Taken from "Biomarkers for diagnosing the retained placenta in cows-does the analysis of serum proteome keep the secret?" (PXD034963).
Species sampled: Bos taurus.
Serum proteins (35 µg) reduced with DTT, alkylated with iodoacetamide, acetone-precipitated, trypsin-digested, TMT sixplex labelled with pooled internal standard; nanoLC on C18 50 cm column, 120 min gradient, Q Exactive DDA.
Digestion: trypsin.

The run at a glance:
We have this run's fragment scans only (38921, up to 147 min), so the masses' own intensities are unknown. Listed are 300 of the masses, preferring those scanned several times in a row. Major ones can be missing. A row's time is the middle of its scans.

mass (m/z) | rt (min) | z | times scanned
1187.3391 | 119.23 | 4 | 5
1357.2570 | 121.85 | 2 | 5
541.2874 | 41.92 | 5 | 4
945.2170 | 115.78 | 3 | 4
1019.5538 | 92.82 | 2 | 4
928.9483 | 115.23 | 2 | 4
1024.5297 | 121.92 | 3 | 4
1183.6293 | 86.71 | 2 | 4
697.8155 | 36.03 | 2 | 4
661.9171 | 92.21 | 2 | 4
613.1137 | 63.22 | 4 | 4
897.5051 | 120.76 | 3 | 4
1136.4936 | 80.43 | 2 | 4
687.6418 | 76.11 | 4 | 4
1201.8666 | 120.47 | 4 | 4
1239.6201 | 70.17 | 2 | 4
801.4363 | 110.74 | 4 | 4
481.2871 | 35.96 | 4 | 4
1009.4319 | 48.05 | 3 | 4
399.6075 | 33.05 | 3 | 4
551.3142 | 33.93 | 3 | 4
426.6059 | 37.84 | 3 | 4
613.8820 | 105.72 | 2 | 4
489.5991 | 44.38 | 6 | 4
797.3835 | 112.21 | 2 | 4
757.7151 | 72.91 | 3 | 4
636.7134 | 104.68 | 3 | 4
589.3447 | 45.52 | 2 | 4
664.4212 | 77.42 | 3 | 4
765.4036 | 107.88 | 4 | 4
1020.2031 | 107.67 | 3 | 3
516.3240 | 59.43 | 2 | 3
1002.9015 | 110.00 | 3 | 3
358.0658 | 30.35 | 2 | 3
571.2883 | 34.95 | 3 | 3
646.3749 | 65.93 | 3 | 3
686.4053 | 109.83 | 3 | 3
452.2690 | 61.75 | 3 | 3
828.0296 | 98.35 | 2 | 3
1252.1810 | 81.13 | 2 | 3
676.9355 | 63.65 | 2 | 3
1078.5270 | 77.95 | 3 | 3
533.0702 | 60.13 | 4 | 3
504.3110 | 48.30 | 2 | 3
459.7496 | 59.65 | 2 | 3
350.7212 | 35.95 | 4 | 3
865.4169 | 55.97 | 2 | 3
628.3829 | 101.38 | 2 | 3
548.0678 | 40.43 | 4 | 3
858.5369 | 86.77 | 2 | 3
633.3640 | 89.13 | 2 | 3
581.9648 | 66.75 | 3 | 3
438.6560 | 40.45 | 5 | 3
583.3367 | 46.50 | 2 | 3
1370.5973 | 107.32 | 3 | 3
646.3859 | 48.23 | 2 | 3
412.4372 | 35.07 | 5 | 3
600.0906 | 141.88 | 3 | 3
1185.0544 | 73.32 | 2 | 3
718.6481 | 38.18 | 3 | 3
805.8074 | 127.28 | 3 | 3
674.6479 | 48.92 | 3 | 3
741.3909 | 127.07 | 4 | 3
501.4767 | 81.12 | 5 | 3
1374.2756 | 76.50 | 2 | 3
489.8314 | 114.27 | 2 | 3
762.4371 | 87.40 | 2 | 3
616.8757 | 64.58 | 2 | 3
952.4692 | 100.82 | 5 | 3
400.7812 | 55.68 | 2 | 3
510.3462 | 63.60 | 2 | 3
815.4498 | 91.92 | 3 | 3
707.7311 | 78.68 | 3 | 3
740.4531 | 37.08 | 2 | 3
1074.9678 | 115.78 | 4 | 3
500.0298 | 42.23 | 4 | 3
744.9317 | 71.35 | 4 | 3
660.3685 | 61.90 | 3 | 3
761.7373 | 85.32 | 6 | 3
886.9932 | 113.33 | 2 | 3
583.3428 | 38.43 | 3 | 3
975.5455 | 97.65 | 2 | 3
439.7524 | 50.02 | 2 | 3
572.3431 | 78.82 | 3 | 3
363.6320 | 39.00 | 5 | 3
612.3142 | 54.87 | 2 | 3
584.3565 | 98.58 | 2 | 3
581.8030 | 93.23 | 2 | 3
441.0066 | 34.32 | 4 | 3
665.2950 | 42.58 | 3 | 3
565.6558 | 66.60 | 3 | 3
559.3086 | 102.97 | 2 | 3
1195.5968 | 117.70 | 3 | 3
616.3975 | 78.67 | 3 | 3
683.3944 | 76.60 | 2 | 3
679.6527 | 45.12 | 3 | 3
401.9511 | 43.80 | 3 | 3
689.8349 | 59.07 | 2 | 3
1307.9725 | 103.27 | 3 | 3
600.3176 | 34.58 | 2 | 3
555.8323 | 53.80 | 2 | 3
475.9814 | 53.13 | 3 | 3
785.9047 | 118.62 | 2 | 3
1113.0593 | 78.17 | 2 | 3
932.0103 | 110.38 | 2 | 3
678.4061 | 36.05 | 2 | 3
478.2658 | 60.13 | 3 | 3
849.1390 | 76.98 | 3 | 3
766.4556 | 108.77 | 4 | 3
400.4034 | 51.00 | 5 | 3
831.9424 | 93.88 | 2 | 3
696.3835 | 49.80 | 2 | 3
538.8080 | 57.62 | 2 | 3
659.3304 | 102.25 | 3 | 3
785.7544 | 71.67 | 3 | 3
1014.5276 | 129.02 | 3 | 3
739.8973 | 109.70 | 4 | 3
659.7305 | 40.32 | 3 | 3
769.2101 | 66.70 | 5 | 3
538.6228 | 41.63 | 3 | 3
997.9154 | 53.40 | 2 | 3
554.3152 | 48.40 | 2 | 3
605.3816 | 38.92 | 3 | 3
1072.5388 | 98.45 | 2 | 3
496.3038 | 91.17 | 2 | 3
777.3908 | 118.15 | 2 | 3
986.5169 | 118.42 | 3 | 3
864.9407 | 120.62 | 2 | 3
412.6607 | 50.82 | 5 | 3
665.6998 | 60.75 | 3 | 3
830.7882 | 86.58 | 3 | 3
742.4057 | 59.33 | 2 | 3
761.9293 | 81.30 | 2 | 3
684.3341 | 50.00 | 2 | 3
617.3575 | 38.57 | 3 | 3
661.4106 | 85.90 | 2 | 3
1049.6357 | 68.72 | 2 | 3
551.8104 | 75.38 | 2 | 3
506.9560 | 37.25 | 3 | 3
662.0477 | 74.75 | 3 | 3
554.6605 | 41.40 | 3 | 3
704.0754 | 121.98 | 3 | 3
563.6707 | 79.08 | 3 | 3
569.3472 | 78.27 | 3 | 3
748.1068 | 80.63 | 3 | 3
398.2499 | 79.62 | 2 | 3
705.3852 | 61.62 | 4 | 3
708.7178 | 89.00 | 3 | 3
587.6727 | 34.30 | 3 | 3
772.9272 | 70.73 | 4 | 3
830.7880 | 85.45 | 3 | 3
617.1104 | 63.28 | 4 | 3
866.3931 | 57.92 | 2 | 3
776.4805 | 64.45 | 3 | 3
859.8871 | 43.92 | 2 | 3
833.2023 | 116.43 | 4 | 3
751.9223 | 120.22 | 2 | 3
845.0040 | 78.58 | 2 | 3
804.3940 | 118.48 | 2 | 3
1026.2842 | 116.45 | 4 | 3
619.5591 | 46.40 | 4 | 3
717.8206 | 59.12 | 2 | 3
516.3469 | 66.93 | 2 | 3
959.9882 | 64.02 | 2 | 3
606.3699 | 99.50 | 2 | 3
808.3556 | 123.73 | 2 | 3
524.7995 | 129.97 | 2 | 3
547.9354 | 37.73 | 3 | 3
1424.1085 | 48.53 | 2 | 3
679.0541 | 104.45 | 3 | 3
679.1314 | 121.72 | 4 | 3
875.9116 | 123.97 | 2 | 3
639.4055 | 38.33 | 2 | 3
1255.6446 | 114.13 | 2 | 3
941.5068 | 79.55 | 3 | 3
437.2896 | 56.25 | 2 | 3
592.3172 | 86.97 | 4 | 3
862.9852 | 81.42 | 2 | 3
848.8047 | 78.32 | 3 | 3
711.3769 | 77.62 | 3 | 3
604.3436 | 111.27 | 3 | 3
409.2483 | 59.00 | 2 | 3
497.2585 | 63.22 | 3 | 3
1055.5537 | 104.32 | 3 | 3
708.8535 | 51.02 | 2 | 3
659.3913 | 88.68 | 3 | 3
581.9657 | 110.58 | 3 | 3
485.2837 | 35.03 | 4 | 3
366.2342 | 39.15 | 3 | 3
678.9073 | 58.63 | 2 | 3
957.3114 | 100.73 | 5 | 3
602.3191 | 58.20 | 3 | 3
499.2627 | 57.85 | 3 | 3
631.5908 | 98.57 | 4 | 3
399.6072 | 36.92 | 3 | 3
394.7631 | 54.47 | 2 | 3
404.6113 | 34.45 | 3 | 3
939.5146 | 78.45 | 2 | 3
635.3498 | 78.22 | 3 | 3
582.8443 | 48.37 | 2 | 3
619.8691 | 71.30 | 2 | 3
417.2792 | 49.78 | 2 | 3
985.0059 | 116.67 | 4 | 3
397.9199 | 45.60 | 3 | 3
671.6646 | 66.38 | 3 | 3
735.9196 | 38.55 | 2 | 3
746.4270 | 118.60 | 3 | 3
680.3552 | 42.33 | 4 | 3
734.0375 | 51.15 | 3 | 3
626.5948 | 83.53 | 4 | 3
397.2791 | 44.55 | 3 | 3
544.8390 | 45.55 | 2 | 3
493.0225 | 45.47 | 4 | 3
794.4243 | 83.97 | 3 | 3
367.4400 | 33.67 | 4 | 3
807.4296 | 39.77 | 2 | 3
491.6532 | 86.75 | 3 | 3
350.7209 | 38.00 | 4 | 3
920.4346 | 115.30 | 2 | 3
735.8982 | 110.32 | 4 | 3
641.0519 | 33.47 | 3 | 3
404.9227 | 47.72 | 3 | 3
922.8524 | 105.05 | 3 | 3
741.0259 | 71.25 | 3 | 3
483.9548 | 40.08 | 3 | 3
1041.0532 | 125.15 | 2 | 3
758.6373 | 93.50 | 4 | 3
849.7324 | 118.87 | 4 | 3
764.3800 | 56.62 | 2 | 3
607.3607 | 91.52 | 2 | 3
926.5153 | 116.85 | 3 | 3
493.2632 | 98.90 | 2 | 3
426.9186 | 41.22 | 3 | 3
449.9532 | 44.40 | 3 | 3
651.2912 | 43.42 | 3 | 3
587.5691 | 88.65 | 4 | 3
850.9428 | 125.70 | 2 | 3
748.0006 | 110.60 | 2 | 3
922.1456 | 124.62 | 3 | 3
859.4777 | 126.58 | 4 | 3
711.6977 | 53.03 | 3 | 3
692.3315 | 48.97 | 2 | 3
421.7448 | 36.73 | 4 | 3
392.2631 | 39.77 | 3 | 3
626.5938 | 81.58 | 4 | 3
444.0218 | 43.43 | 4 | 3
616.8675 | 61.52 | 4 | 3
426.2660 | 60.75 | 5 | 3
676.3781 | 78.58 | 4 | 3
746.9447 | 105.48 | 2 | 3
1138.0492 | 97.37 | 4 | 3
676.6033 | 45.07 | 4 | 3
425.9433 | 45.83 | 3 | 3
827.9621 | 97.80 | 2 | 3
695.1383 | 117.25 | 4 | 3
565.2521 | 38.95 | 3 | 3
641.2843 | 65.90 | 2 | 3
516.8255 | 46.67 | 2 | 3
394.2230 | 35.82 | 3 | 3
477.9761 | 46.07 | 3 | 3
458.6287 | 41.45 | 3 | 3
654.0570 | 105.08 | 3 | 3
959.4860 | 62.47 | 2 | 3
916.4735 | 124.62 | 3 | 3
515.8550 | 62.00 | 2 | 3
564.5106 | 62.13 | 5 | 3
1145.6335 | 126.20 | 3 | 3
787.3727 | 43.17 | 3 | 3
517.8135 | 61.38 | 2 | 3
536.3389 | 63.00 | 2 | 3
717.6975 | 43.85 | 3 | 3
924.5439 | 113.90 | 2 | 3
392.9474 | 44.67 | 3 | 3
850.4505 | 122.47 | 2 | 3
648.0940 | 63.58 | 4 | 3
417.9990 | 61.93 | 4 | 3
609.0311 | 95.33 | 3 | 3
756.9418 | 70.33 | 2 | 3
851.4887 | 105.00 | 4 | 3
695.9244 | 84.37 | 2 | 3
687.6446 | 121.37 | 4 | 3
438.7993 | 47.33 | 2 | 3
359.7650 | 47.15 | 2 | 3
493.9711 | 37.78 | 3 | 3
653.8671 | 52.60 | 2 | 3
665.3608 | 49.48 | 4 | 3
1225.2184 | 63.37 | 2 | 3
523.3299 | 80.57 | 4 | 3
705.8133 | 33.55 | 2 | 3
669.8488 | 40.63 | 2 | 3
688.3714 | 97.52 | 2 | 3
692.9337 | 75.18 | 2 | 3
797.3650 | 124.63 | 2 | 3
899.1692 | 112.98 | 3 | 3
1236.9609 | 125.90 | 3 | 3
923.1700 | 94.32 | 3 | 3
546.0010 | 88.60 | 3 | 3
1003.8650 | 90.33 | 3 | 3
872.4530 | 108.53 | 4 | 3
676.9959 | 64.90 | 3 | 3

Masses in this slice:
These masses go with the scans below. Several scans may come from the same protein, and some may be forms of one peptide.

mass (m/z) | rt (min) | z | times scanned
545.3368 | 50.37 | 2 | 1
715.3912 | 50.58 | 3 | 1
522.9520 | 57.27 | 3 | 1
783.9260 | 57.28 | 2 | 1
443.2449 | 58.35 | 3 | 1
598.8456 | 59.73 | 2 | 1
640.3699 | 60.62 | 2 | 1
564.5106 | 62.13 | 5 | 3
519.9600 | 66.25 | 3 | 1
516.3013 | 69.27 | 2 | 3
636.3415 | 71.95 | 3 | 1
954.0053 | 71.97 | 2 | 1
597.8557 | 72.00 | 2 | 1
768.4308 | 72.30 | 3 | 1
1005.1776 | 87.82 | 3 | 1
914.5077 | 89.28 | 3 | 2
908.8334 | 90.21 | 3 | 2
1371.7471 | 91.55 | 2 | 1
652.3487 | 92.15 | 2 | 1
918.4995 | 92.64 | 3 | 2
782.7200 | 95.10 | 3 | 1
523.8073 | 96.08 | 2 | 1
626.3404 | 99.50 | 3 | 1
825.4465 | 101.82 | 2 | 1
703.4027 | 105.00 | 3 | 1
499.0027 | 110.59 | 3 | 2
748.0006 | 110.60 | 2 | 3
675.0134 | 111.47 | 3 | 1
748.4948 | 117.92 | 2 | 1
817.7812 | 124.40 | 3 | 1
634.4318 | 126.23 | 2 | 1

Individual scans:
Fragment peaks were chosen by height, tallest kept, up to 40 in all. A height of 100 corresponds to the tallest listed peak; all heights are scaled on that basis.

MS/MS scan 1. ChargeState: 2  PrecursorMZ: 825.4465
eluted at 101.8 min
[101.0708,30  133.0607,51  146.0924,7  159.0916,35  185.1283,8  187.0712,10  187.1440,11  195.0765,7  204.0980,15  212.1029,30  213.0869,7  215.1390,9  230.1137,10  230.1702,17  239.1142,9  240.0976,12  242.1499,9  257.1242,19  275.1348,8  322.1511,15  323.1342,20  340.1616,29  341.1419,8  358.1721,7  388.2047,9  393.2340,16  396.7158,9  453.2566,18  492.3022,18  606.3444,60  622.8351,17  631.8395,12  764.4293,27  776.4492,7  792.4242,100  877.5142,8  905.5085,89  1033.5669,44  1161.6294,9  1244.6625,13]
Leading candidate: [+229.1629]-YVNWIQQTIAAN
Confidence: confident
Source protein: Trypsin (P00761, Sus scrofa), a common contaminant
Ions assigned: 133.0607 -> y1; 204.0980 -> y2; 275.1348 -> y3; 393.2340 -> b1; 492.3022 -> b2; 606.3444 -> b3; 792.4242 -> b4; 905.5085 -> b5; 1033.5669 -> b6; 1161.6294 -> b7; 187.0712 -> y2-NH3; 257.1242 -> y3-H2O; 1244.6625 -> b8-H2O; 764.4293 -> a4; 877.5142 -> a5; 185.1283 -> int IA; 187.1440 -> int TI-CO; 212.1029 -> int QT-H2O; 215.1390 -> int TI; 230.1137 -> int QT; 242.1499 -> int IQ; 340.1616 -> int QQT-H2O; 358.1721 -> int QQT; 101.0708 -> Q immonium; 159.0916 -> W immonium; 230.1702 -> whole tag

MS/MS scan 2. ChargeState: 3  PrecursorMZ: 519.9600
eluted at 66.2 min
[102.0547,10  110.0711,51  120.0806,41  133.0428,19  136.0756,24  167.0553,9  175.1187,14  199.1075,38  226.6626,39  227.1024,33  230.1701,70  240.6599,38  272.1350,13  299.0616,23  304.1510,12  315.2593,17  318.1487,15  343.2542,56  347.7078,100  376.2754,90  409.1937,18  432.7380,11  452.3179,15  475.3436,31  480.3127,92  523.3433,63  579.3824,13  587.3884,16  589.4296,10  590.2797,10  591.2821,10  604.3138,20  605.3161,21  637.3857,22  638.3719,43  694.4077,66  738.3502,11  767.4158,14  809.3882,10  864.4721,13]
Leading candidate: [+229.1629]-LHVDPEN[+0.9840]FK[+229.1629]
Confidence: confident
Source protein: Hemoglobin subunit beta (HBB, P02070) (or a close relative)
Ions assigned: 376.2754 -> y1; 523.3433 -> y2; 638.3719 -> y3; 767.4158 -> y4; 864.4721 -> y5; 432.7380 -> y5²⁺; 343.2542 -> b1; 480.3127 -> b2; 240.6599 -> b2²⁺; 579.3824 -> b3; 694.4077 -> b4; 347.7078 -> b4²⁺; 315.2593 -> a1; 452.3179 -> a2; 199.1075 -> int PE-CO; 227.1024 -> int PE; 102.0547 -> E immonium; 110.0711 -> H immonium; 120.0806 -> F immonium; 230.1701 -> whole tag

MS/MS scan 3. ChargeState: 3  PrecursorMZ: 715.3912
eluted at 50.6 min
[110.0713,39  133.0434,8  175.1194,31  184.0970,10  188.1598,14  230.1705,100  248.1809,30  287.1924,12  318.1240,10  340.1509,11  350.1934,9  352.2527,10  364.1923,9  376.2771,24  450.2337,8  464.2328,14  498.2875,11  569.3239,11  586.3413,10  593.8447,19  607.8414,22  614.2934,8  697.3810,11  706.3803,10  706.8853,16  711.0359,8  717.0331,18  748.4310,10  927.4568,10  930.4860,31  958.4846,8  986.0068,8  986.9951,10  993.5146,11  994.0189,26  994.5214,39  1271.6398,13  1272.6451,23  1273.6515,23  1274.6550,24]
Leading candidate: [+229.1629]-GPNAQC[+57.0215]K[+229.1629]PLASQVC[+57.0215]R
Confidence: probable
Source protein: Coagulation factor XII (F12, P98140)
Ions assigned: 175.1194 -> y1; 930.4860 -> y8; 287.1924 -> b1; 498.2875 -> b3; 569.3239 -> b4; 697.3810 -> b5; 607.8414 -> b7²⁺; 748.4310 -> b10²⁺; 318.1240 -> y2-NH3; 133.0434 -> C(cam) immonium; 230.1705 -> whole tag

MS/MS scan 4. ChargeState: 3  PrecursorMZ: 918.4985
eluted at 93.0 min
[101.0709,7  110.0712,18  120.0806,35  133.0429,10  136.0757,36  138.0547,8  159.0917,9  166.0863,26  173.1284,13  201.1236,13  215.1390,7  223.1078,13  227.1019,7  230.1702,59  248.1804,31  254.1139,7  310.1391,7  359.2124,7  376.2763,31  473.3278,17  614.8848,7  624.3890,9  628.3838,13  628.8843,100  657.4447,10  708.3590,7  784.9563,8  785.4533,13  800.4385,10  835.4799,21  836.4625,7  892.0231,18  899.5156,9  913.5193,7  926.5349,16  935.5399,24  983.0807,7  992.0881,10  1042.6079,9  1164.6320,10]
Leading candidate: [+229.1629]-AVVEVDESGTQAAAATGMVITFK[+229.1629]
Confidence: possible
Source protein: Plasma serine protease inhibitor (SERPINA5, Q9N2I2), if the peptide is right
Ions assigned: 376.2763 -> y1; 624.3890 -> y3; 628.3838 -> b4; 101.0709 -> Q immonium; 120.0806 -> F immonium; 230.1702 -> whole tag

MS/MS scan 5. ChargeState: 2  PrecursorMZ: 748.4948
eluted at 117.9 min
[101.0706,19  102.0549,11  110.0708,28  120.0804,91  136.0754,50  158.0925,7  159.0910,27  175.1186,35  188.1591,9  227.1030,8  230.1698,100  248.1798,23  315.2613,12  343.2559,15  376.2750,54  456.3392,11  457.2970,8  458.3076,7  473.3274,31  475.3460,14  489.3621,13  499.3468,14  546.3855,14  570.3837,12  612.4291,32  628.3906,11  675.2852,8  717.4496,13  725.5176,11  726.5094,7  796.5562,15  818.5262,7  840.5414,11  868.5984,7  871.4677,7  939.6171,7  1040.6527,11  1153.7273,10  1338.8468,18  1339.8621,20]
Leading candidate: [+229.1629]-LLGN[+0.9840]VLVVVLAR
Confidence: probable
Source protein: Hemoglobin subunit beta (HBB, P02070) (or a close relative)
Ions assigned: 175.1186 -> y1; 458.3076 -> y4; 868.5984 -> y8; 1040.6527 -> y10; 1153.7273 -> y11; 343.2559 -> b1; 456.3392 -> b2; 628.3906 -> b4; 840.5414 -> b6; 939.6171 -> b7; 158.0925 -> y1-NH3; 315.2613 -> a1; 230.1698 -> whole tag

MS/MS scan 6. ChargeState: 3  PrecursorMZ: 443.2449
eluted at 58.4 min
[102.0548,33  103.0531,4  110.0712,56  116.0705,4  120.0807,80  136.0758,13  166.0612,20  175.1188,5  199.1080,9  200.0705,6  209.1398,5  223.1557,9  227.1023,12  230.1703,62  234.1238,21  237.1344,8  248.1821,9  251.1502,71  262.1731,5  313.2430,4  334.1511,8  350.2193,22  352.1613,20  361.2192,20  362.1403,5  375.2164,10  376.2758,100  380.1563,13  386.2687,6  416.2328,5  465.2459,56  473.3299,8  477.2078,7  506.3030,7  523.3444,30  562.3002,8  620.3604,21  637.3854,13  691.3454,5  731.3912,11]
Leading candidate: LHVDPENFK[+229.1629]
Confidence: confident
Source protein: Hemoglobin subunit beta (HBB, P02070) (or a close relative)
Ions assigned: 376.2758 -> y1; 523.3444 -> y2; 262.1731 -> y2²⁺; 637.3854 -> y3; 251.1502 -> b2; 350.2193 -> b3; 465.2459 -> b4; 562.3002 -> b5; 691.3454 -> b6; 620.3604 -> y3-NH3; 223.1557 -> a2; 199.1080 -> int PE-CO; 209.1398 -> int HV-CO; 227.1023 -> int PE; 237.1344 -> int HV; 352.1613 -> int HVD; 102.0548 -> E immonium; 110.0712 -> H immonium; 120.0807 -> F immonium; 230.1703 -> whole tag

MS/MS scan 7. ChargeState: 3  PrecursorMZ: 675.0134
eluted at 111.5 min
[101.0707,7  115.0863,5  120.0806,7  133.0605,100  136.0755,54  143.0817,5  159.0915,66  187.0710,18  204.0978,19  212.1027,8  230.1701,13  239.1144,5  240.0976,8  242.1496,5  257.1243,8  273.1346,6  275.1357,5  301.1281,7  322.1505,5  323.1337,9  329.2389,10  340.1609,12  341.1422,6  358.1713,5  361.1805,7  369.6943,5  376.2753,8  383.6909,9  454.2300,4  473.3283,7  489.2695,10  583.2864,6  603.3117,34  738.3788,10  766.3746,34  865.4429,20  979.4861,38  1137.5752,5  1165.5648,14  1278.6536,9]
Against scan 1, this peptide measures about 373.14 Da heavier. Recurring here: that scan's y1, y2 and y3. Shifted by that mass: scan 1's b1 to 766.3746 (b4 here), b2 to 865.4429 (b5 here), b3 to 979.4861 (b6 here), b4 to 1165.5648 (b7 here), b5 to 1278.6536 (b8 here).
Leading candidate: [+229.1629]-VC[+57.0215]NYVNWIQQTIAAN
Confidence: confident
Source protein: Trypsin (P00761, Sus scrofa), a common contaminant
Ions assigned: 133.0605 -> y1; 204.0978 -> y2; 275.1357 -> y3; 329.2389 -> b1; 489.2695 -> b2; 603.3117 -> b3; 766.3746 -> b4; 865.4429 -> b5; 979.4861 -> b6; 1165.5648 -> b7; 1278.6536 -> b8; 187.0710 -> y2-NH3; 257.1243 -> y3-H2O; 738.3788 -> a4; 1137.5752 -> a7; 115.0863 -> int AA-CO; 143.0817 -> int AA; 242.1496 -> int IQ; 273.1346 -> int NW-CO; 301.1281 -> int NW; 340.1609 -> int QQT-H2O; 358.1713 -> int QQT; 101.0707 -> Q immonium; 136.0755 -> Y immonium; 159.0915 -> W immonium; 230.1701 -> whole tag

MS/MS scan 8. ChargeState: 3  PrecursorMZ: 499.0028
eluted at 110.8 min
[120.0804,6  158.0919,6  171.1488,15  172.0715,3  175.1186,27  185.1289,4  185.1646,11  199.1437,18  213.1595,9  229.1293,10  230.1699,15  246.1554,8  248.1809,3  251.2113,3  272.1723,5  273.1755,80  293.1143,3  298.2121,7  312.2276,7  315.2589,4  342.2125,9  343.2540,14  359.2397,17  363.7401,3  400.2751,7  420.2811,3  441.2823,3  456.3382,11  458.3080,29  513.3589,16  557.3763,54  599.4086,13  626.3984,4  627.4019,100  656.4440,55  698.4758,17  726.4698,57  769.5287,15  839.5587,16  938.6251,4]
Relative to scan 5, this peptide measures about 0.99 Da lighter. The peaks in common include scan 5's b1, b2, y1 and y4. Moved by the same mass: scan 5's b4 to 627.4019, b6 to 839.5587, b7 to 938.6251.
Leading candidate: [+229.1629]-LLGNVLVVVLAR
Confidence: confident
Source protein: Hemoglobin subunit beta (HBB, P02070) (or a close relative)
Ions assigned: 175.1186 -> y1; 246.1554 -> y2; 359.2397 -> y3; 458.3080 -> y4; 557.3763 -> y5; 656.4440 -> y6; 769.5287 -> y7; 343.2540 -> b1; 456.3382 -> b2; 513.3589 -> b3; 627.4019 -> b4; 726.4698 -> b5; 839.5587 -> b6; 938.6251 -> b7; 158.0919 -> y1-NH3; 229.1293 -> y2-NH3; 342.2125 -> y3-NH3; 441.2823 -> y4-NH3; 315.2589 -> a1; 599.4086 -> a4; 698.4758 -> a5; 171.1488 -> int VV-CO; 172.0715 -> int GN; 185.1289 -> int LA; 185.1646 -> int VL-CO; 199.1437 -> int VV; 213.1595 -> int VL; 298.2121 -> int VVV; 312.2276 -> int VLV; 230.1699 -> whole tag

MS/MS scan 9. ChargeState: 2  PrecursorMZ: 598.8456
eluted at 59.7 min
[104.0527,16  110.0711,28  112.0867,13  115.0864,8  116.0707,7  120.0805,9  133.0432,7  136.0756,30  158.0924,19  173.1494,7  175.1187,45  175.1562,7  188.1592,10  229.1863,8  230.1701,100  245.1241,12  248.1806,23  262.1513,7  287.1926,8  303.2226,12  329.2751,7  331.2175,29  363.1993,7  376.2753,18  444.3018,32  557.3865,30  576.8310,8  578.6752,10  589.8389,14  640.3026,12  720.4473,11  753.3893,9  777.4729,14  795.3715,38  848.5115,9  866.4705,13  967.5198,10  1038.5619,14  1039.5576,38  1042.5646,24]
Leading candidate: [+229.1629]-TLIYGASSR
Confidence: possible
Competing matches: [+229.1629]-TIIYGSTGR, unlikely
Ions assigned (top candidate): 175.1187 -> y1; 262.1513 -> y2; 640.3026 -> y6; 753.3893 -> y7; 866.4705 -> y8; 331.2175 -> b1; 444.3018 -> b2; 557.3865 -> b3; 720.4473 -> b4; 777.4729 -> b5; 848.5115 -> b6; 158.0924 -> y1-NH3; 245.1241 -> y2-NH3; 303.2226 -> a1; 589.8389 -> prec-H2O²⁺; 112.0867 -> R-NH3 immonium; 136.0756 -> Y immonium; 230.1701 -> whole tag

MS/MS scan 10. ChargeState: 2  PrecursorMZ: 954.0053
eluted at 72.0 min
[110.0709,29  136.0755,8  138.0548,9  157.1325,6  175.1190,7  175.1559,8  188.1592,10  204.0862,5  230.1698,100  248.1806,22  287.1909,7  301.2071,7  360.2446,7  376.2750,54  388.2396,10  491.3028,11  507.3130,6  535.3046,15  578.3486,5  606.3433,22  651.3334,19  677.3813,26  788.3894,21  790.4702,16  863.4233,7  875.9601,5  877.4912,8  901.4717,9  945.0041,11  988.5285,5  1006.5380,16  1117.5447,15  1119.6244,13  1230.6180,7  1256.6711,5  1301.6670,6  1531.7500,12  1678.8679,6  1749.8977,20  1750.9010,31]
Leading candidate: [+229.1629]-GTFAALSELHC[+57.0215]DK[+229.1629]
Confidence: confident
Source protein: Hemoglobin subunit beta (HBB, P02070) (or a close relative)
Ions assigned: 376.2750 -> y1; 491.3028 -> y2; 651.3334 -> y3; 788.3894 -> y4; 901.4717 -> y5; 1117.5447 -> y7; 1230.6180 -> y8; 1301.6670 -> y9; 287.1909 -> b1; 388.2396 -> b2; 535.3046 -> b3; 606.3433 -> b4; 677.3813 -> b5; 790.4702 -> b6; 877.4912 -> b7; 1006.5380 -> b8; 1119.6244 -> b9; 1256.6711 -> b10; 1531.7500 -> b12; 988.5285 -> b8-H2O; 360.2446 -> a2; 507.3130 -> a3; 578.3486 -> a4; 945.0041 -> prec-H2O²⁺; 110.0709 -> H immonium; 230.1698 -> whole tag

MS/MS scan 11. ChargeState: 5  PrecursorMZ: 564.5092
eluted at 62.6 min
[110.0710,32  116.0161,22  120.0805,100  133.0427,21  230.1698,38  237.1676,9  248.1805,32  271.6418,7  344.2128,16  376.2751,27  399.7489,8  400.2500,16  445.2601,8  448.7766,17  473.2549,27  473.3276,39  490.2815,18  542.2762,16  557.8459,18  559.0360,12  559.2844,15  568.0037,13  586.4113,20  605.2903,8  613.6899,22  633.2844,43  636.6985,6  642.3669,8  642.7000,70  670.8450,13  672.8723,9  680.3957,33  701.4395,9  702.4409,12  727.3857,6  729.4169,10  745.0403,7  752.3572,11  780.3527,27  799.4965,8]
Leading candidate: no reliable match

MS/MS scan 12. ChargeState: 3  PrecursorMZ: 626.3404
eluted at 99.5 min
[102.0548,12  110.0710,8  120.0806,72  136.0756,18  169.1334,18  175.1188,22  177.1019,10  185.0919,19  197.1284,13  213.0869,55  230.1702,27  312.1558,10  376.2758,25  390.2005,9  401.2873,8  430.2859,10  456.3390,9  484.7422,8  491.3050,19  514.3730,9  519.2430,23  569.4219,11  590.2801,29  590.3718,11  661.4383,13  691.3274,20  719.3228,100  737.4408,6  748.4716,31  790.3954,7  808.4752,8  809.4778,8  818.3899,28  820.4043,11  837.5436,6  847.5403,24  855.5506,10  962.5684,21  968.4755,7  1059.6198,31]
Leading candidate: [+229.1629]-C[+57.0215]EAEVPDVSFLLLR
Confidence: confident
Source protein: Alpha-1B-glycoprotein (A1BG, Q2KJF1)
Ions assigned: 175.1188 -> y1; 401.2873 -> y3; 514.3730 -> y4; 661.4383 -> y5; 748.4716 -> y6; 847.5403 -> y7; 962.5684 -> y8; 1059.6198 -> y9; 390.2005 -> b1; 519.2430 -> b2; 590.2801 -> b3; 719.3228 -> b4; 818.3899 -> b5; 691.3274 -> a4; 790.3954 -> a5; 169.1334 -> int VP-CO; 185.0919 -> int PD-CO; 197.1284 -> int VP; 213.0869 -> int PD; 312.1558 -> int VPD; 102.0548 -> E immonium; 120.0806 -> F immonium; 230.1702 -> whole tag
Probably co-isolated: [+229.1629]-TVM[+15.9949]ENFVAFVDK[+229.1629] (3+, m/z 625.34): 376.2758 -> y1; 430.2859 -> b2; 491.3050 -> y2; 590.3718 -> y3; 737.4408 -> y4; 808.4752 -> y5; 820.4043 -> b5

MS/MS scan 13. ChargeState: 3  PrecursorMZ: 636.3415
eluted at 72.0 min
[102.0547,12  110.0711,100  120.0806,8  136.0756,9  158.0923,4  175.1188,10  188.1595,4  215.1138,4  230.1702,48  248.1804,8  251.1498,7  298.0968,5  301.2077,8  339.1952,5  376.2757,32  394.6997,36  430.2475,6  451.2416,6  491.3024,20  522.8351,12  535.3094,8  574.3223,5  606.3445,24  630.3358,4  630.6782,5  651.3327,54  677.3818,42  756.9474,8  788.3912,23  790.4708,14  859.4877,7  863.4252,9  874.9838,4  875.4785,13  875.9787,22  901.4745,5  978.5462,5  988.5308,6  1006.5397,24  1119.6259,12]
The same neutral mass as scan 10, at another charge and at about the same time. The peaks in common include that scan's b6, b8, b9, y1, y2, y3, y4 and y5.
Leading candidate: [+229.1629]-GTFAALSELHC[+57.0215]DK[+229.1629]
Confidence: confident
Source protein: Hemoglobin subunit beta (HBB, P02070) (or a close relative)
Ions assigned: 376.2757 -> y1; 491.3024 -> y2; 651.3327 -> y3; 788.3912 -> y4; 394.6997 -> y4²⁺; 901.4745 -> y5; 451.2416 -> y5²⁺; 535.3094 -> b3; 606.3445 -> b4; 677.3818 -> b5; 790.4708 -> b6; 1006.5397 -> b8; 1119.6259 -> b9; 859.4877 -> b7-H2O; 988.5308 -> b8-H2O; 978.5462 -> a8; 630.3358 -> prec-H2O³⁺; 251.1498 -> int LH; 298.0968 -> int HC[+57.0215]; 102.0547 -> E immonium; 110.0711 -> H immonium; 120.0806 -> F immonium; 230.1702 -> whole tag

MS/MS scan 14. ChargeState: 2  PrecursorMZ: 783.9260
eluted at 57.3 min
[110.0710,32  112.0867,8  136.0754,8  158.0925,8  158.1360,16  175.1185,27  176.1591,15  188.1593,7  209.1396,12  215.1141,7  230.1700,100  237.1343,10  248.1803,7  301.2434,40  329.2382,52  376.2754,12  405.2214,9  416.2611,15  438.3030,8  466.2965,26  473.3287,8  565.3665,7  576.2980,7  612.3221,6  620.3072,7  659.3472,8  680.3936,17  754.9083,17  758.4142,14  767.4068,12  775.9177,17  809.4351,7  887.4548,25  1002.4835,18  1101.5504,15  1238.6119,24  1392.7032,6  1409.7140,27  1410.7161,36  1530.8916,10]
Leading candidate: [+229.1629]-VHVDEVGGEALGR
Confidence: confident
Source protein: a variant or close relative of Hemoglobin subunit beta (HBB, P02070)
Ions assigned: 175.1185 -> y1; 416.2611 -> y4; 659.3472 -> y7; 758.4142 -> y8; 887.4548 -> y9; 1002.4835 -> y10; 1101.5504 -> y11; 1238.6119 -> y12; 329.2382 -> b1; 466.2965 -> b2; 565.3665 -> b3; 680.3936 -> b4; 809.4351 -> b5; 576.2980 -> b9²⁺; 158.0925 -> y1-NH3; 215.1141 -> y2-NH3; 301.2434 -> a1; 438.3030 -> a2; 209.1396 -> int HV-CO; 237.1343 -> int HV; 110.0710 -> H immonium; 112.0867 -> R-NH3 immonium; 230.1700 -> whole tag

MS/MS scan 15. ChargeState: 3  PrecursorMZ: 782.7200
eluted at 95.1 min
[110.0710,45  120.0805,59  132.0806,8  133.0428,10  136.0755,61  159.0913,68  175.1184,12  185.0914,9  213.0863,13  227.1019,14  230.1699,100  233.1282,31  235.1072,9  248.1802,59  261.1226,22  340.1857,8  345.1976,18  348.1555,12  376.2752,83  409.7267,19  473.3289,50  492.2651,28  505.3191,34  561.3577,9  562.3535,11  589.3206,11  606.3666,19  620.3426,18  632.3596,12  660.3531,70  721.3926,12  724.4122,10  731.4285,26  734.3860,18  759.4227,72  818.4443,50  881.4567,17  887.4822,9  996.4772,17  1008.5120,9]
Leading candidate: no confident match

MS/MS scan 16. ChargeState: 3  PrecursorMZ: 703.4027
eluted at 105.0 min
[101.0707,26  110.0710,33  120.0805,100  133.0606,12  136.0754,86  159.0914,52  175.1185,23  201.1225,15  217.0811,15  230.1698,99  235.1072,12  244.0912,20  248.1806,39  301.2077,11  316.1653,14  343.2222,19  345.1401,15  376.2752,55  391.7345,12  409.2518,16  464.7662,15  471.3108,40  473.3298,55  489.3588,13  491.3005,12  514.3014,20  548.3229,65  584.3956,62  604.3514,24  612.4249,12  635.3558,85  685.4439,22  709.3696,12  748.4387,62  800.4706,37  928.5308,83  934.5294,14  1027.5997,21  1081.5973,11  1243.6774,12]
Leading candidate: [+229.1629]-AGIITDQVFSVLSGK[+229.1629]D
Confidence: confident
Source protein: Apolipoprotein C-II (APOC2, P19034)
Ions assigned: 491.3005 -> y2; 548.3229 -> y3; 635.3558 -> y4; 748.4387 -> y5; 934.5294 -> y7; 1081.5973 -> y8; 301.2077 -> b1; 471.3108 -> b3; 584.3956 -> b4; 685.4439 -> b5; 800.4706 -> b6; 928.5308 -> b7; 1027.5997 -> b8; 1243.6774 -> b10-H2O; 201.1225 -> int LS; 217.0811 -> int TD; 235.1072 -> int FS; 244.0912 -> int DQ; 345.1401 -> int TDQ; 101.0707 -> Q immonium; 120.0805 -> F immonium; 230.1698 -> whole tag

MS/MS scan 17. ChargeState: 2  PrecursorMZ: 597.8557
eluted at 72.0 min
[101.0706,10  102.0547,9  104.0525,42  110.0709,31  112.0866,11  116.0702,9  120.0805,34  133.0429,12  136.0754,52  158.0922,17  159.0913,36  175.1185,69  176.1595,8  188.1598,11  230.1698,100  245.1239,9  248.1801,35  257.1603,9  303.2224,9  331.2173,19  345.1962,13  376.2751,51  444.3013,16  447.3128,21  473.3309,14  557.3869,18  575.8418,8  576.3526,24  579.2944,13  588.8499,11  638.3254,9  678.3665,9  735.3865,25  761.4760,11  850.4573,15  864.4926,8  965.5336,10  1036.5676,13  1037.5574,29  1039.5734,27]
Leading candidate: [+229.1629]-TC[+57.0215]LFLRR
Confidence: unlikely
Source protein: tRNA (adenine(58)-N(1))-methyltransferase (TRMT61B, A0AAA9RSD1), if the peptide is right
Ions assigned: 175.1185 -> y1; 444.3013 -> y3; 331.2173 -> b1; 864.4926 -> b5; 158.0922 -> y1-NH3; 303.2224 -> a1; 588.8499 -> prec-H2O²⁺; 112.0866 -> R-NH3 immonium; 120.0805 -> F immonium; 133.0429 -> C(cam) immonium; 230.1698 -> whole tag

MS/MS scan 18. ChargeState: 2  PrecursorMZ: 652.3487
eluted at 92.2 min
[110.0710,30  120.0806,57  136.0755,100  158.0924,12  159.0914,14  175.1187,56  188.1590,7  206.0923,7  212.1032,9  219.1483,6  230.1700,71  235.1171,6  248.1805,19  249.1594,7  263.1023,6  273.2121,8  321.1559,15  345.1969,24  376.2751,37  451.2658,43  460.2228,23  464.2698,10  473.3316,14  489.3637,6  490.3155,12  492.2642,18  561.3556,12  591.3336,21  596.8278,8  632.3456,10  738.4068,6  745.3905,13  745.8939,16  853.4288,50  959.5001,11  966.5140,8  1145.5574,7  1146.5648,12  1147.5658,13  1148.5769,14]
Leading candidate: [+229.1629]-DFVFDLYR
Confidence: confident
Source protein: Plasma serine protease inhibitor (SERPINA5, Q9N2I2) (or a close relative)
Ions assigned: 175.1187 -> y1; 451.2658 -> y3; 959.5001 -> y7; 345.1969 -> b1; 492.2642 -> b2; 591.3336 -> b3; 738.4068 -> b4; 853.4288 -> b5; 966.5140 -> b6; 158.0924 -> y1-NH3; 321.1559 -> y2-NH3; 464.2698 -> a2; 263.1023 -> int FD; 120.0806 -> F immonium; 136.0755 -> Y immonium; 230.1700 -> whole tag

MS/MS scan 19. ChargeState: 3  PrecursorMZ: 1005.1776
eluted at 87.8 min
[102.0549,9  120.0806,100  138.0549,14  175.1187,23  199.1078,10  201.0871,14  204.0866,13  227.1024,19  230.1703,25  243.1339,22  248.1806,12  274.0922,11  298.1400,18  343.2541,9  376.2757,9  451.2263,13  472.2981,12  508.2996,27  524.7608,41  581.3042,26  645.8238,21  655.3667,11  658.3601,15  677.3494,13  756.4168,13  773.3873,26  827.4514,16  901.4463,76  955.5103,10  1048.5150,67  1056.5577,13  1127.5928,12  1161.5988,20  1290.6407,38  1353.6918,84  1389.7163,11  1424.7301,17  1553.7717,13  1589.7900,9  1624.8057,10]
Leading candidate: [+229.1629]-LEGEDQFLEVAEAPEATQATFPVHR
Confidence: confident
Source protein: Alpha-1B-glycoprotein (A1BG, Q2KJF1)
Ions assigned: 175.1187 -> y1; 508.2996 -> y4; 655.3667 -> y5; 756.4168 -> y6; 827.4514 -> y7; 955.5103 -> y8; 1056.5577 -> y9; 1127.5928 -> y10; 1353.6918 -> y12; 677.3494 -> y12²⁺; 1424.7301 -> y13; 1553.7717 -> y14; 1624.8057 -> y15; 343.2541 -> b1; 472.2981 -> b2; 658.3601 -> b4; 773.3873 -> b5; 901.4463 -> b6; 1048.5150 -> b7; 1161.5988 -> b8; 1290.6407 -> b9; 1389.7163 -> b10; 1589.7900 -> b12; 199.1078 -> int PE-CO; 201.0871 -> int AE; 227.1024 -> int PE; 243.1339 -> int LE; 298.1400 -> int EAP; 102.0549 -> E immonium; 120.0806 -> F immonium; 230.1703 -> whole tag

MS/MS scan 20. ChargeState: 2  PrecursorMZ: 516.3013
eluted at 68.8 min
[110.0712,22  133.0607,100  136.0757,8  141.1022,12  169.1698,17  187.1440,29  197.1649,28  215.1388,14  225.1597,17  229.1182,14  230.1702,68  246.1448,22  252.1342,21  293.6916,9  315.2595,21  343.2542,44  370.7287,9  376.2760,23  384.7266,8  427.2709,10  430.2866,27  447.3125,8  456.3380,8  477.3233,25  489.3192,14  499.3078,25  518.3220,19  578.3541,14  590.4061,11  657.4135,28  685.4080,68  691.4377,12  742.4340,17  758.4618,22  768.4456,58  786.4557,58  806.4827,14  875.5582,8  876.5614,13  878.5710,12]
Leading candidate: [+229.1629]-LSSPATLN
Confidence: confident
Source protein: Trypsin (P00761, Sus scrofa), a common contaminant
Ions assigned: 133.0607 -> y1; 246.1448 -> y2; 343.2542 -> b1; 430.2866 -> b2; 685.4080 -> b5; 786.4557 -> b6; 229.1182 -> y2-NH3; 499.3078 -> b3-H2O; 768.4456 -> b6-H2O; 315.2595 -> a1; 489.3192 -> a3; 657.4135 -> a5; 758.4618 -> a6; 187.1440 -> int TL-CO; 215.1388 -> int TL; 230.1702 -> whole tag

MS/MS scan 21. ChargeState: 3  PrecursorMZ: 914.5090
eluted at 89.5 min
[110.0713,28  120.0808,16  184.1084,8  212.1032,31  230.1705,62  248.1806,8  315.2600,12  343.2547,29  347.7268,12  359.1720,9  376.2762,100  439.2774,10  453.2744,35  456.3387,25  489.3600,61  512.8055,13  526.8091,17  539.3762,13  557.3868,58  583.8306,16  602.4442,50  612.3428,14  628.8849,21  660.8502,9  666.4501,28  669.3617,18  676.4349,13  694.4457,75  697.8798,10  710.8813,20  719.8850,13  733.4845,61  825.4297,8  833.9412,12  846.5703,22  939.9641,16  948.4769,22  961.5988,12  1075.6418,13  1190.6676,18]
Leading candidate: [+229.1629]-IITHPNFNGNTLDNDIMLIK[+229.1629]
Confidence: confident
Source protein: Trypsin (P00761, Sus scrofa), a common contaminant
Ions assigned: 376.2762 -> y1; 489.3600 -> y2; 602.4442 -> y3; 733.4845 -> y4; 846.5703 -> y5; 961.5988 -> y6; 1075.6418 -> y7; 1190.6676 -> y8; 343.2547 -> b1; 456.3387 -> b2; 557.3868 -> b3; 694.4457 -> b4; 347.7268 -> b4²⁺; 453.2744 -> b6²⁺; 526.8091 -> b7²⁺; 583.8306 -> b8²⁺; 612.3428 -> b9²⁺; 669.3617 -> b10²⁺; 719.8850 -> b11²⁺; 833.9412 -> b13²⁺; 948.4769 -> b15²⁺; 539.3762 -> b3-H2O; 676.4349 -> b4-H2O; 660.8502 -> b10-NH3²⁺; 710.8813 -> b11-H2O²⁺; 825.4297 -> b13-NH3²⁺; 939.9641 -> b15-NH3²⁺; 315.2600 -> a1; 666.4501 -> a4; 184.1084 -> int PN-CO; 212.1032 -> int PN; 359.1720 -> int PNF; 110.0713 -> H immonium; 120.0808 -> F immonium; 230.1705 -> whole tag

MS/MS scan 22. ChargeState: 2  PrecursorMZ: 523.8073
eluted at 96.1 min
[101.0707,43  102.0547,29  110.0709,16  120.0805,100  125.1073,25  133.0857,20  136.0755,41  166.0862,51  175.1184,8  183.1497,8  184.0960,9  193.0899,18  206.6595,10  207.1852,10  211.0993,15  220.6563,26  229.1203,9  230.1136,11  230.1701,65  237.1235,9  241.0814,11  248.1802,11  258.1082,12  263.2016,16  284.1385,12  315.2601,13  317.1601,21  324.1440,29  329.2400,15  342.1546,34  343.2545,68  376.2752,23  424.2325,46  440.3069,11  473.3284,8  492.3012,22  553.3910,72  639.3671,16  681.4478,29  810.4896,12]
Leading candidate: [+229.1629]-LPIQEAF
Confidence: confident
Source protein: Plasma serine protease inhibitor (SERPINA5, Q9N2I2)
Ions assigned: 166.0862 -> y1; 237.1235 -> y2; 343.2545 -> b1; 440.3069 -> b2; 553.3910 -> b3; 681.4478 -> b4; 810.4896 -> b5; 315.2601 -> a1; 101.0707 -> Q immonium; 102.0547 -> E immonium; 120.0805 -> F immonium; 230.1701 -> whole tag

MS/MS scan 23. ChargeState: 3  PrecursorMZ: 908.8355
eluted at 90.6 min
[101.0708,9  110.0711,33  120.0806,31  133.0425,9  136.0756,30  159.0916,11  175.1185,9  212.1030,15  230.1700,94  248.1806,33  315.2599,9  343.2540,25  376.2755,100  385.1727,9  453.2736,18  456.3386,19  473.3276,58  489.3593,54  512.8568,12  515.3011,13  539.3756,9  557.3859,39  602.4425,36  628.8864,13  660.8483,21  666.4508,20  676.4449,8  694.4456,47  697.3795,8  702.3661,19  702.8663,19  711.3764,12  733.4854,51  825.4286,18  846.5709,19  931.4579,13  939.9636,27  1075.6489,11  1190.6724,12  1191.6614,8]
Leading candidate: [+229.1629]-IITHPNFN[-17.0265]GNTLDNDIMLIK[+229.1629]
Confidence: unlikely
Competing matches: [+229.1629]-IITHPNFNGN[-17.0265]TLDNDIMLIK[+229.1629], unlikely
These differ only in where the modification sits.
Source protein: Trypsin (P00761, Sus scrofa), a common contaminant, if the peptide is right
Ions assigned (top candidate): 376.2755 -> y1; 489.3593 -> y2; 602.4425 -> y3; 733.4854 -> y4; 846.5709 -> y5; 1075.6489 -> y7; 1190.6724 -> y8; 343.2540 -> b1; 456.3386 -> b2; 557.3859 -> b3; 694.4456 -> b4; 453.2736 -> b6²⁺; 660.8483 -> b10²⁺; 711.3764 -> b11²⁺; 825.4286 -> b13²⁺; 939.9636 -> b15²⁺; 539.3756 -> b3-H2O; 702.3661 -> b11-H2O²⁺; 702.8663 -> b11-NH3²⁺; 931.4579 -> b15-NH3²⁺; 315.2599 -> a1; 666.4508 -> a4; 212.1030 -> int PN; 110.0711 -> H immonium; 120.0806 -> F immonium; 230.1700 -> whole tag

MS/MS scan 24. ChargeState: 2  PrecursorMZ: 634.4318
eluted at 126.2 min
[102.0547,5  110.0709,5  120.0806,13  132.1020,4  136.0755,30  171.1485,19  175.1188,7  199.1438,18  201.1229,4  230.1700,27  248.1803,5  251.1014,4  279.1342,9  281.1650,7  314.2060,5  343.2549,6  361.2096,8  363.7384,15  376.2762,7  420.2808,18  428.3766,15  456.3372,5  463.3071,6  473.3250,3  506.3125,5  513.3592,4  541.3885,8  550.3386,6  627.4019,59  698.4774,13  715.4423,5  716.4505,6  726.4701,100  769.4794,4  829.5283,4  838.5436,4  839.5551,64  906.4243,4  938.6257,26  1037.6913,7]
Compared with scan 8, the neutral mass is about 227.14 Da lighter. Recurring here: scan 8's b1, b2, b3, b4, b5, b6 and b7. Shifted by that mass: that scan's y3 to 132.1020 (y1 here).
Leading candidate: [+229.1629]-LLGNVLVVVL
Confidence: confident
Source protein: Hemoglobin subunit beta (HBB, P02070) (or a close relative)
Ions assigned: 132.1020 -> y1; 343.2549 -> b1; 456.3372 -> b2; 513.3592 -> b3; 627.4019 -> b4; 726.4701 -> b5; 839.5551 -> b6; 938.6257 -> b7; 1037.6913 -> b8; 698.4774 -> a5; 171.1485 -> int VV-CO; 199.1438 -> int VV; 230.1700 -> whole tag

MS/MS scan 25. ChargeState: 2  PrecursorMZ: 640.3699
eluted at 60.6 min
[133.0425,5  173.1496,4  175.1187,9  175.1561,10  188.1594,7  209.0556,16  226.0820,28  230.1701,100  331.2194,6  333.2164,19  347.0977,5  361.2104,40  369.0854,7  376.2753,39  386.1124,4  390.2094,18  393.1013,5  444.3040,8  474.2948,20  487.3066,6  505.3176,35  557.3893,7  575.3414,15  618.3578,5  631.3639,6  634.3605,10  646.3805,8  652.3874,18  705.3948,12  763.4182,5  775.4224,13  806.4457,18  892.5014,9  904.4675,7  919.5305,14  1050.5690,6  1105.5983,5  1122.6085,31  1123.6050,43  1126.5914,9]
Leading candidate: [+229.1629]-MLTAEEK[+229.1629]
Confidence: confident
Source protein: Hemoglobin subunit beta (HBB, P02070) (or a close relative)
Ions assigned: 376.2753 -> y1; 505.3176 -> y2; 634.3605 -> y3; 705.3948 -> y4; 806.4457 -> y5; 919.5305 -> y6; 361.2104 -> b1; 474.2948 -> b2; 575.3414 -> b3; 646.3805 -> b4; 775.4224 -> b5; 904.4675 -> b6; 487.3066 -> y2-H2O; 333.2164 -> a1; 631.3639 -> prec-H2O²⁺; 230.1701 -> whole tag

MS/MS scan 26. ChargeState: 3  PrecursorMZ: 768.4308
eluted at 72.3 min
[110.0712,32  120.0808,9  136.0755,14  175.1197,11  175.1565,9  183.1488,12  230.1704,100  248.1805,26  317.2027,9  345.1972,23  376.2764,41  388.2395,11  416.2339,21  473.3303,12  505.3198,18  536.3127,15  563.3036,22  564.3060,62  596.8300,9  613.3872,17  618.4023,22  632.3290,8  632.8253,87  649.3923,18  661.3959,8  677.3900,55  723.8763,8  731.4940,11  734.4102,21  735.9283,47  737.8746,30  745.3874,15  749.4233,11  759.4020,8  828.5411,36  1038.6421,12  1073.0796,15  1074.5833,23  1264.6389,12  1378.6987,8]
Leading candidate: unidentified

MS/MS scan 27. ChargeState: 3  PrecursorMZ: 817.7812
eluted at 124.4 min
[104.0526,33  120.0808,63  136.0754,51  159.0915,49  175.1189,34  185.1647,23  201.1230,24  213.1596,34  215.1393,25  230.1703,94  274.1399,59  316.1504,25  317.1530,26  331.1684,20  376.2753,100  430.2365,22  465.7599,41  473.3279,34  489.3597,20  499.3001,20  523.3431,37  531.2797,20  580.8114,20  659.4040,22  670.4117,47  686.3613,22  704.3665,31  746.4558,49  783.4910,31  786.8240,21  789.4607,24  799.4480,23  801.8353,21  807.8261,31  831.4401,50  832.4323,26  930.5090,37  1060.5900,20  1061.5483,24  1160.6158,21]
Leading candidate: [+229.1629]-SLDGTQVMVMVNYIFFK[+229.1629] isolated at M+1
Confidence: confident
Source protein: Plasma serine protease inhibitor (SERPINA5, Q9N2I2)
Ions assigned: 376.2753 -> y1; 523.3431 -> y2; 670.4117 -> y3; 783.4910 -> y4; 831.4401 -> b6; 930.5090 -> b7; 1061.5483 -> b8; 1160.6158 -> b9; 104.0526 -> M immonium; 120.0808 -> F immonium; 136.0754 -> Y immonium; 230.1703 -> whole tag

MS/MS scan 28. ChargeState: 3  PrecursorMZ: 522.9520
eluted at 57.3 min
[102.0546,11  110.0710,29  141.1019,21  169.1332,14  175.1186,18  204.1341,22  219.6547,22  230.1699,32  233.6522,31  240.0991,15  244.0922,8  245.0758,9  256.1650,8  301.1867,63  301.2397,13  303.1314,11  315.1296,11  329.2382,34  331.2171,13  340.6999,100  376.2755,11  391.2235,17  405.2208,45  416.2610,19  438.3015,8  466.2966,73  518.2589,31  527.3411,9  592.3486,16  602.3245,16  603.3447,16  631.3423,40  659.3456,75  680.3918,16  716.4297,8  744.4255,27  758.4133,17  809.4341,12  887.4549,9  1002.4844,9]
Same neutral mass as scan 14, in a different charge state and at about the same time. The peaks in common include that scan's b4, b5, y1, y4, y7, y8, y9 and y10.
Leading candidate: [+229.1629]-VHVDEVGGEALGR
Confidence: confident
Source protein: a variant or close relative of Hemoglobin subunit beta (HBB, P02070)
Ions assigned: 175.1186 -> y1; 416.2610 -> y4; 602.3245 -> y6; 659.3456 -> y7; 758.4133 -> y8; 887.4549 -> y9; 1002.4844 -> y10; 329.2382 -> b1; 466.2966 -> b2; 233.6522 -> b2²⁺; 680.3918 -> b4; 340.6999 -> b4²⁺; 809.4341 -> b5; 405.2208 -> b5²⁺; 301.2397 -> a1; 438.3015 -> a2; 244.0922 -> int GGE; 245.0758 -> int DE; 315.1296 -> int GGEA; 102.0546 -> E immonium; 110.0710 -> H immonium; 230.1699 -> whole tag

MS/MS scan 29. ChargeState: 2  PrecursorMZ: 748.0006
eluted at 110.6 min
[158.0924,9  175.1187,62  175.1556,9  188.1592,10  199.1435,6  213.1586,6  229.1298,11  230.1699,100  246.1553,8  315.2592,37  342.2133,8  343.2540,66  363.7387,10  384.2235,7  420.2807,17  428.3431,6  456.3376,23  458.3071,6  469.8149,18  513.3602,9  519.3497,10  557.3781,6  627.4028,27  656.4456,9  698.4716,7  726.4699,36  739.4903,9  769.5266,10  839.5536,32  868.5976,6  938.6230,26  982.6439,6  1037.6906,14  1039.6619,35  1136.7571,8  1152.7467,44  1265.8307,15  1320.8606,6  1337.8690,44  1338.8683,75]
Same neutral mass as scan 8, in a different charge state and at about the same time. The peaks in common include scan 8's b6, b7, y1, y2, y4, y5, y6 and y7.
Leading candidate: [+229.1629]-LLGNVLVVVLAR
Confidence: confident
Source protein: Hemoglobin subunit beta (HBB, P02070) (or a close relative)
Ions assigned: 175.1187 -> y1; 246.1553 -> y2; 458.3071 -> y4; 557.3781 -> y5; 656.4456 -> y6; 769.5266 -> y7; 868.5976 -> y8; 982.6439 -> y9; 1039.6619 -> y10; 1152.7467 -> y11; 343.2540 -> b1; 456.3376 -> b2; 513.3602 -> b3; 627.4028 -> b4; 726.4699 -> b5; 839.5536 -> b6; 938.6230 -> b7; 1037.6906 -> b8; 1136.7571 -> b9; 158.0924 -> y1-NH3; 229.1298 -> y2-NH3; 342.2133 -> y3-NH3; 315.2592 -> a1; 428.3431 -> a2; 698.4716 -> a5; 739.4903 -> prec-NH3²⁺; 199.1435 -> int VV; 213.1586 -> int VL; 384.2235 -> int LGNV; 230.1699 -> whole tag

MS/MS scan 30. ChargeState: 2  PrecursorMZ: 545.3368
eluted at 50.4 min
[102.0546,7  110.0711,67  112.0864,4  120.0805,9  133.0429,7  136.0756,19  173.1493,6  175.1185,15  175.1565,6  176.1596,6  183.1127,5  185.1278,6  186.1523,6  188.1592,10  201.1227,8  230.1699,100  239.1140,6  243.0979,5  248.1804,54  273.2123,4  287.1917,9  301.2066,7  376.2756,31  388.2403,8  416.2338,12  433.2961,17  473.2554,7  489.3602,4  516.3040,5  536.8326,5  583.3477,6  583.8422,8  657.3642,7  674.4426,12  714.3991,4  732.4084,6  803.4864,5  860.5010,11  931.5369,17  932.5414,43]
Leading candidate: [+229.1629]-GEGALGK[+229.1629]
Confidence: probable
Source protein: von Willebrand factor (VWF, A0AAA9SUN5)
Ions assigned: 376.2756 -> y1; 433.2961 -> y2; 674.4426 -> y5; 803.4864 -> y6; 287.1917 -> b1; 416.2338 -> b2; 473.2554 -> b3; 714.3991 -> b6; 388.2403 -> a2; 102.0546 -> E immonium; 230.1699 -> whole tag

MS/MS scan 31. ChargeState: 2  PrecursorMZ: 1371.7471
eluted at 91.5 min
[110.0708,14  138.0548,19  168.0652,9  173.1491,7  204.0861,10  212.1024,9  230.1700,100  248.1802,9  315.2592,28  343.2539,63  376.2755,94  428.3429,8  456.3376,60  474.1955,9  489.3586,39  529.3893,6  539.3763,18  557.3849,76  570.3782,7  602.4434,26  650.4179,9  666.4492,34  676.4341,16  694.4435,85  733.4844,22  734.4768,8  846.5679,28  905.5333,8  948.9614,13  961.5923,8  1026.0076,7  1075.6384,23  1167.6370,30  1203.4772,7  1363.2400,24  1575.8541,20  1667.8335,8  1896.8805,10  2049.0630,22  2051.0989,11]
Compared with scan 21, the neutral mass is about 0.97 Da heavier. The peaks in common include that scan's b4, y1, y2, y3, y4, y5, y6 and y7. Moved by the same mass, divided by the ion's charge: scan 21's b15²⁺ to 948.9614.
Leading candidate: [+229.1629]-IITHPNFN[+0.9840]GNTLDNDIMLIK[+229.1629]
Confidence: confident
Source protein: Trypsin (P00761, Sus scrofa), a common contaminant
Ions assigned: 376.2755 -> y1; 489.3586 -> y2; 602.4434 -> y3; 733.4844 -> y4; 846.5679 -> y5; 961.5923 -> y6; 1075.6384 -> y7; 1575.8541 -> y12; 2049.0630 -> y16; 343.2539 -> b1; 456.3376 -> b2; 557.3849 -> b3; 694.4435 -> b4; 905.5333 -> b6; 1167.6370 -> b8; 948.9614 -> b15²⁺; 539.3763 -> b3-H2O; 676.4341 -> b4-H2O; 315.2592 -> a1; 428.3429 -> a2; 529.3893 -> a3; 666.4492 -> a4; 1363.2400 -> prec-NH3²⁺; 212.1024 -> int PN; 474.1955 -> int PNFN[+0.9840]; 110.0708 -> H immonium; 230.1700 -> whole tag

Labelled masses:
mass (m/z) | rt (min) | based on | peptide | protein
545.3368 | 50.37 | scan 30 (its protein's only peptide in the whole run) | [+229.1629]-GEGALGK[+229.1629] | VWF (rests on one peptide)
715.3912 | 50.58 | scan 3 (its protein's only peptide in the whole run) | [+229.1629]-GPNAQC[+57.0215]K[+229.1629]PLASQVC[+57.0215]R | F12 (rests on one peptide)
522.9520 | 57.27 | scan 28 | [+229.1629]-VHVDEVGGEALGR | a variant or close relative of HBB
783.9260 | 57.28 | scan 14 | [+229.1629]-VHVDEVGGEALGR | a variant or close relative of HBB
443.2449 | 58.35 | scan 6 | LHVDPENFK[+229.1629] | HBB (or a close relative)
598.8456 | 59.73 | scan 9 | [+229.1629]-TLIYGASSR (uncertain) | -
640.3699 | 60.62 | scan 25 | [+229.1629]-MLTAEEK[+229.1629] | HBB (or a close relative)
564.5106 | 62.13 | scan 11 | unlabelled | -
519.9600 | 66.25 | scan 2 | [+229.1629]-LHVDPEN[+0.9840]FK[+229.1629] | HBB (or a close relative)
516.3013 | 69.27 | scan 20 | [+229.1629]-LSSPATLN | Trypsin (P00761) of Sus scrofa, a contaminant
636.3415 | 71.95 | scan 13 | [+229.1629]-GTFAALSELHC[+57.0215]DK[+229.1629] | HBB (or a close relative)
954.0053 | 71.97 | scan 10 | [+229.1629]-GTFAALSELHC[+57.0215]DK[+229.1629] | HBB (or a close relative)
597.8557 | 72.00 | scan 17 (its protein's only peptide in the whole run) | [+229.1629]-TC[+57.0215]LFLRR (only a guess) | TRMT61B, if the peptide is right (rests on one peptide)
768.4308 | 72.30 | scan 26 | unlabelled | -
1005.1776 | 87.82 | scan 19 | [+229.1629]-LEGEDQFLEVAEAPEATQATFPVHR | A1BG
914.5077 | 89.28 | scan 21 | [+229.1629]-IITHPNFNGNTLDNDIMLIK[+229.1629] | Trypsin (P00761) of Sus scrofa, a contaminant
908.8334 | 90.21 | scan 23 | [+229.1629]-IITHPNFN[-17.0265]GNTLDNDIMLIK[+229.1629] (only a guess) | Trypsin (P00761) of Sus scrofa, a contaminant, if the peptide is right
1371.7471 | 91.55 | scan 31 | [+229.1629]-IITHPNFN[+0.9840]GNTLDNDIMLIK[+229.1629] | Trypsin (P00761) of Sus scrofa, a contaminant
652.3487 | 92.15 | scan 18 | [+229.1629]-DFVFDLYR | SERPINA5 (or a close relative)
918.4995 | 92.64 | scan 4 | [+229.1629]-AVVEVDESGTQAAAATGMVITFK[+229.1629] (uncertain) | SERPINA5, if the peptide is right
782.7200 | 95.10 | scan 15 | unlabelled | -
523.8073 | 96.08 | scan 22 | [+229.1629]-LPIQEAF | SERPINA5
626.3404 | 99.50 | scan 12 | [+229.1629]-C[+57.0215]EAEVPDVSFLLLR | A1BG
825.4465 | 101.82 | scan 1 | [+229.1629]-YVNWIQQTIAAN | Trypsin (P00761) of Sus scrofa, a contaminant
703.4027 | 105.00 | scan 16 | [+229.1629]-AGIITDQVFSVLSGK[+229.1629]D | APOC2
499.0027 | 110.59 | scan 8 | [+229.1629]-LLGNVLVVVLAR | HBB (or a close relative)
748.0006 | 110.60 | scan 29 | [+229.1629]-LLGNVLVVVLAR | HBB (or a close relative)
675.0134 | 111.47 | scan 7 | [+229.1629]-VC[+57.0215]NYVNWIQQTIAAN | Trypsin (P00761) of Sus scrofa, a contaminant
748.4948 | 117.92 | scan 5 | [+229.1629]-LLGN[+0.9840]VLVVVLAR | HBB (or a close relative)
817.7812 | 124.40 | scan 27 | [+229.1629]-SLDGTQVMVMVNYIFFK[+229.1629] isolated at M+1 | SERPINA5
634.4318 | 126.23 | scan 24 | [+229.1629]-LLGNVLVVVL | HBB (or a close relative)

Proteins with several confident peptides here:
- Scans 1, 7, 20, 21 and 31: 4 peptides of Trypsin (P00761, Sus scrofa), a common contaminant. These scans cover residues 78-105 and 217-231 of its 231 residues. Scan 23 may belong here too.
- Scans 2, 5, 6, 8, 10, 13, 14, 24, 25, 28 and 29: 6 peptides of Hemoglobin subunit beta (HBB, P02070) or of its close relatives.
- Scans 12 and 19: 2 peptides of Alpha-1B-glycoprotein (A1BG, Q2KJF1). These scans cover residues 155-179 and 431-444 of its 503 residues.
- Scans 18, 22 and 27: 3 peptides of Plasma serine protease inhibitor (SERPINA5, Q9N2I2). These scans cover residues 43-50, 135-141 and 186-202 of its 404 residues. 1 of the peptides could also come from a close relative. Scan 4 may belong here too.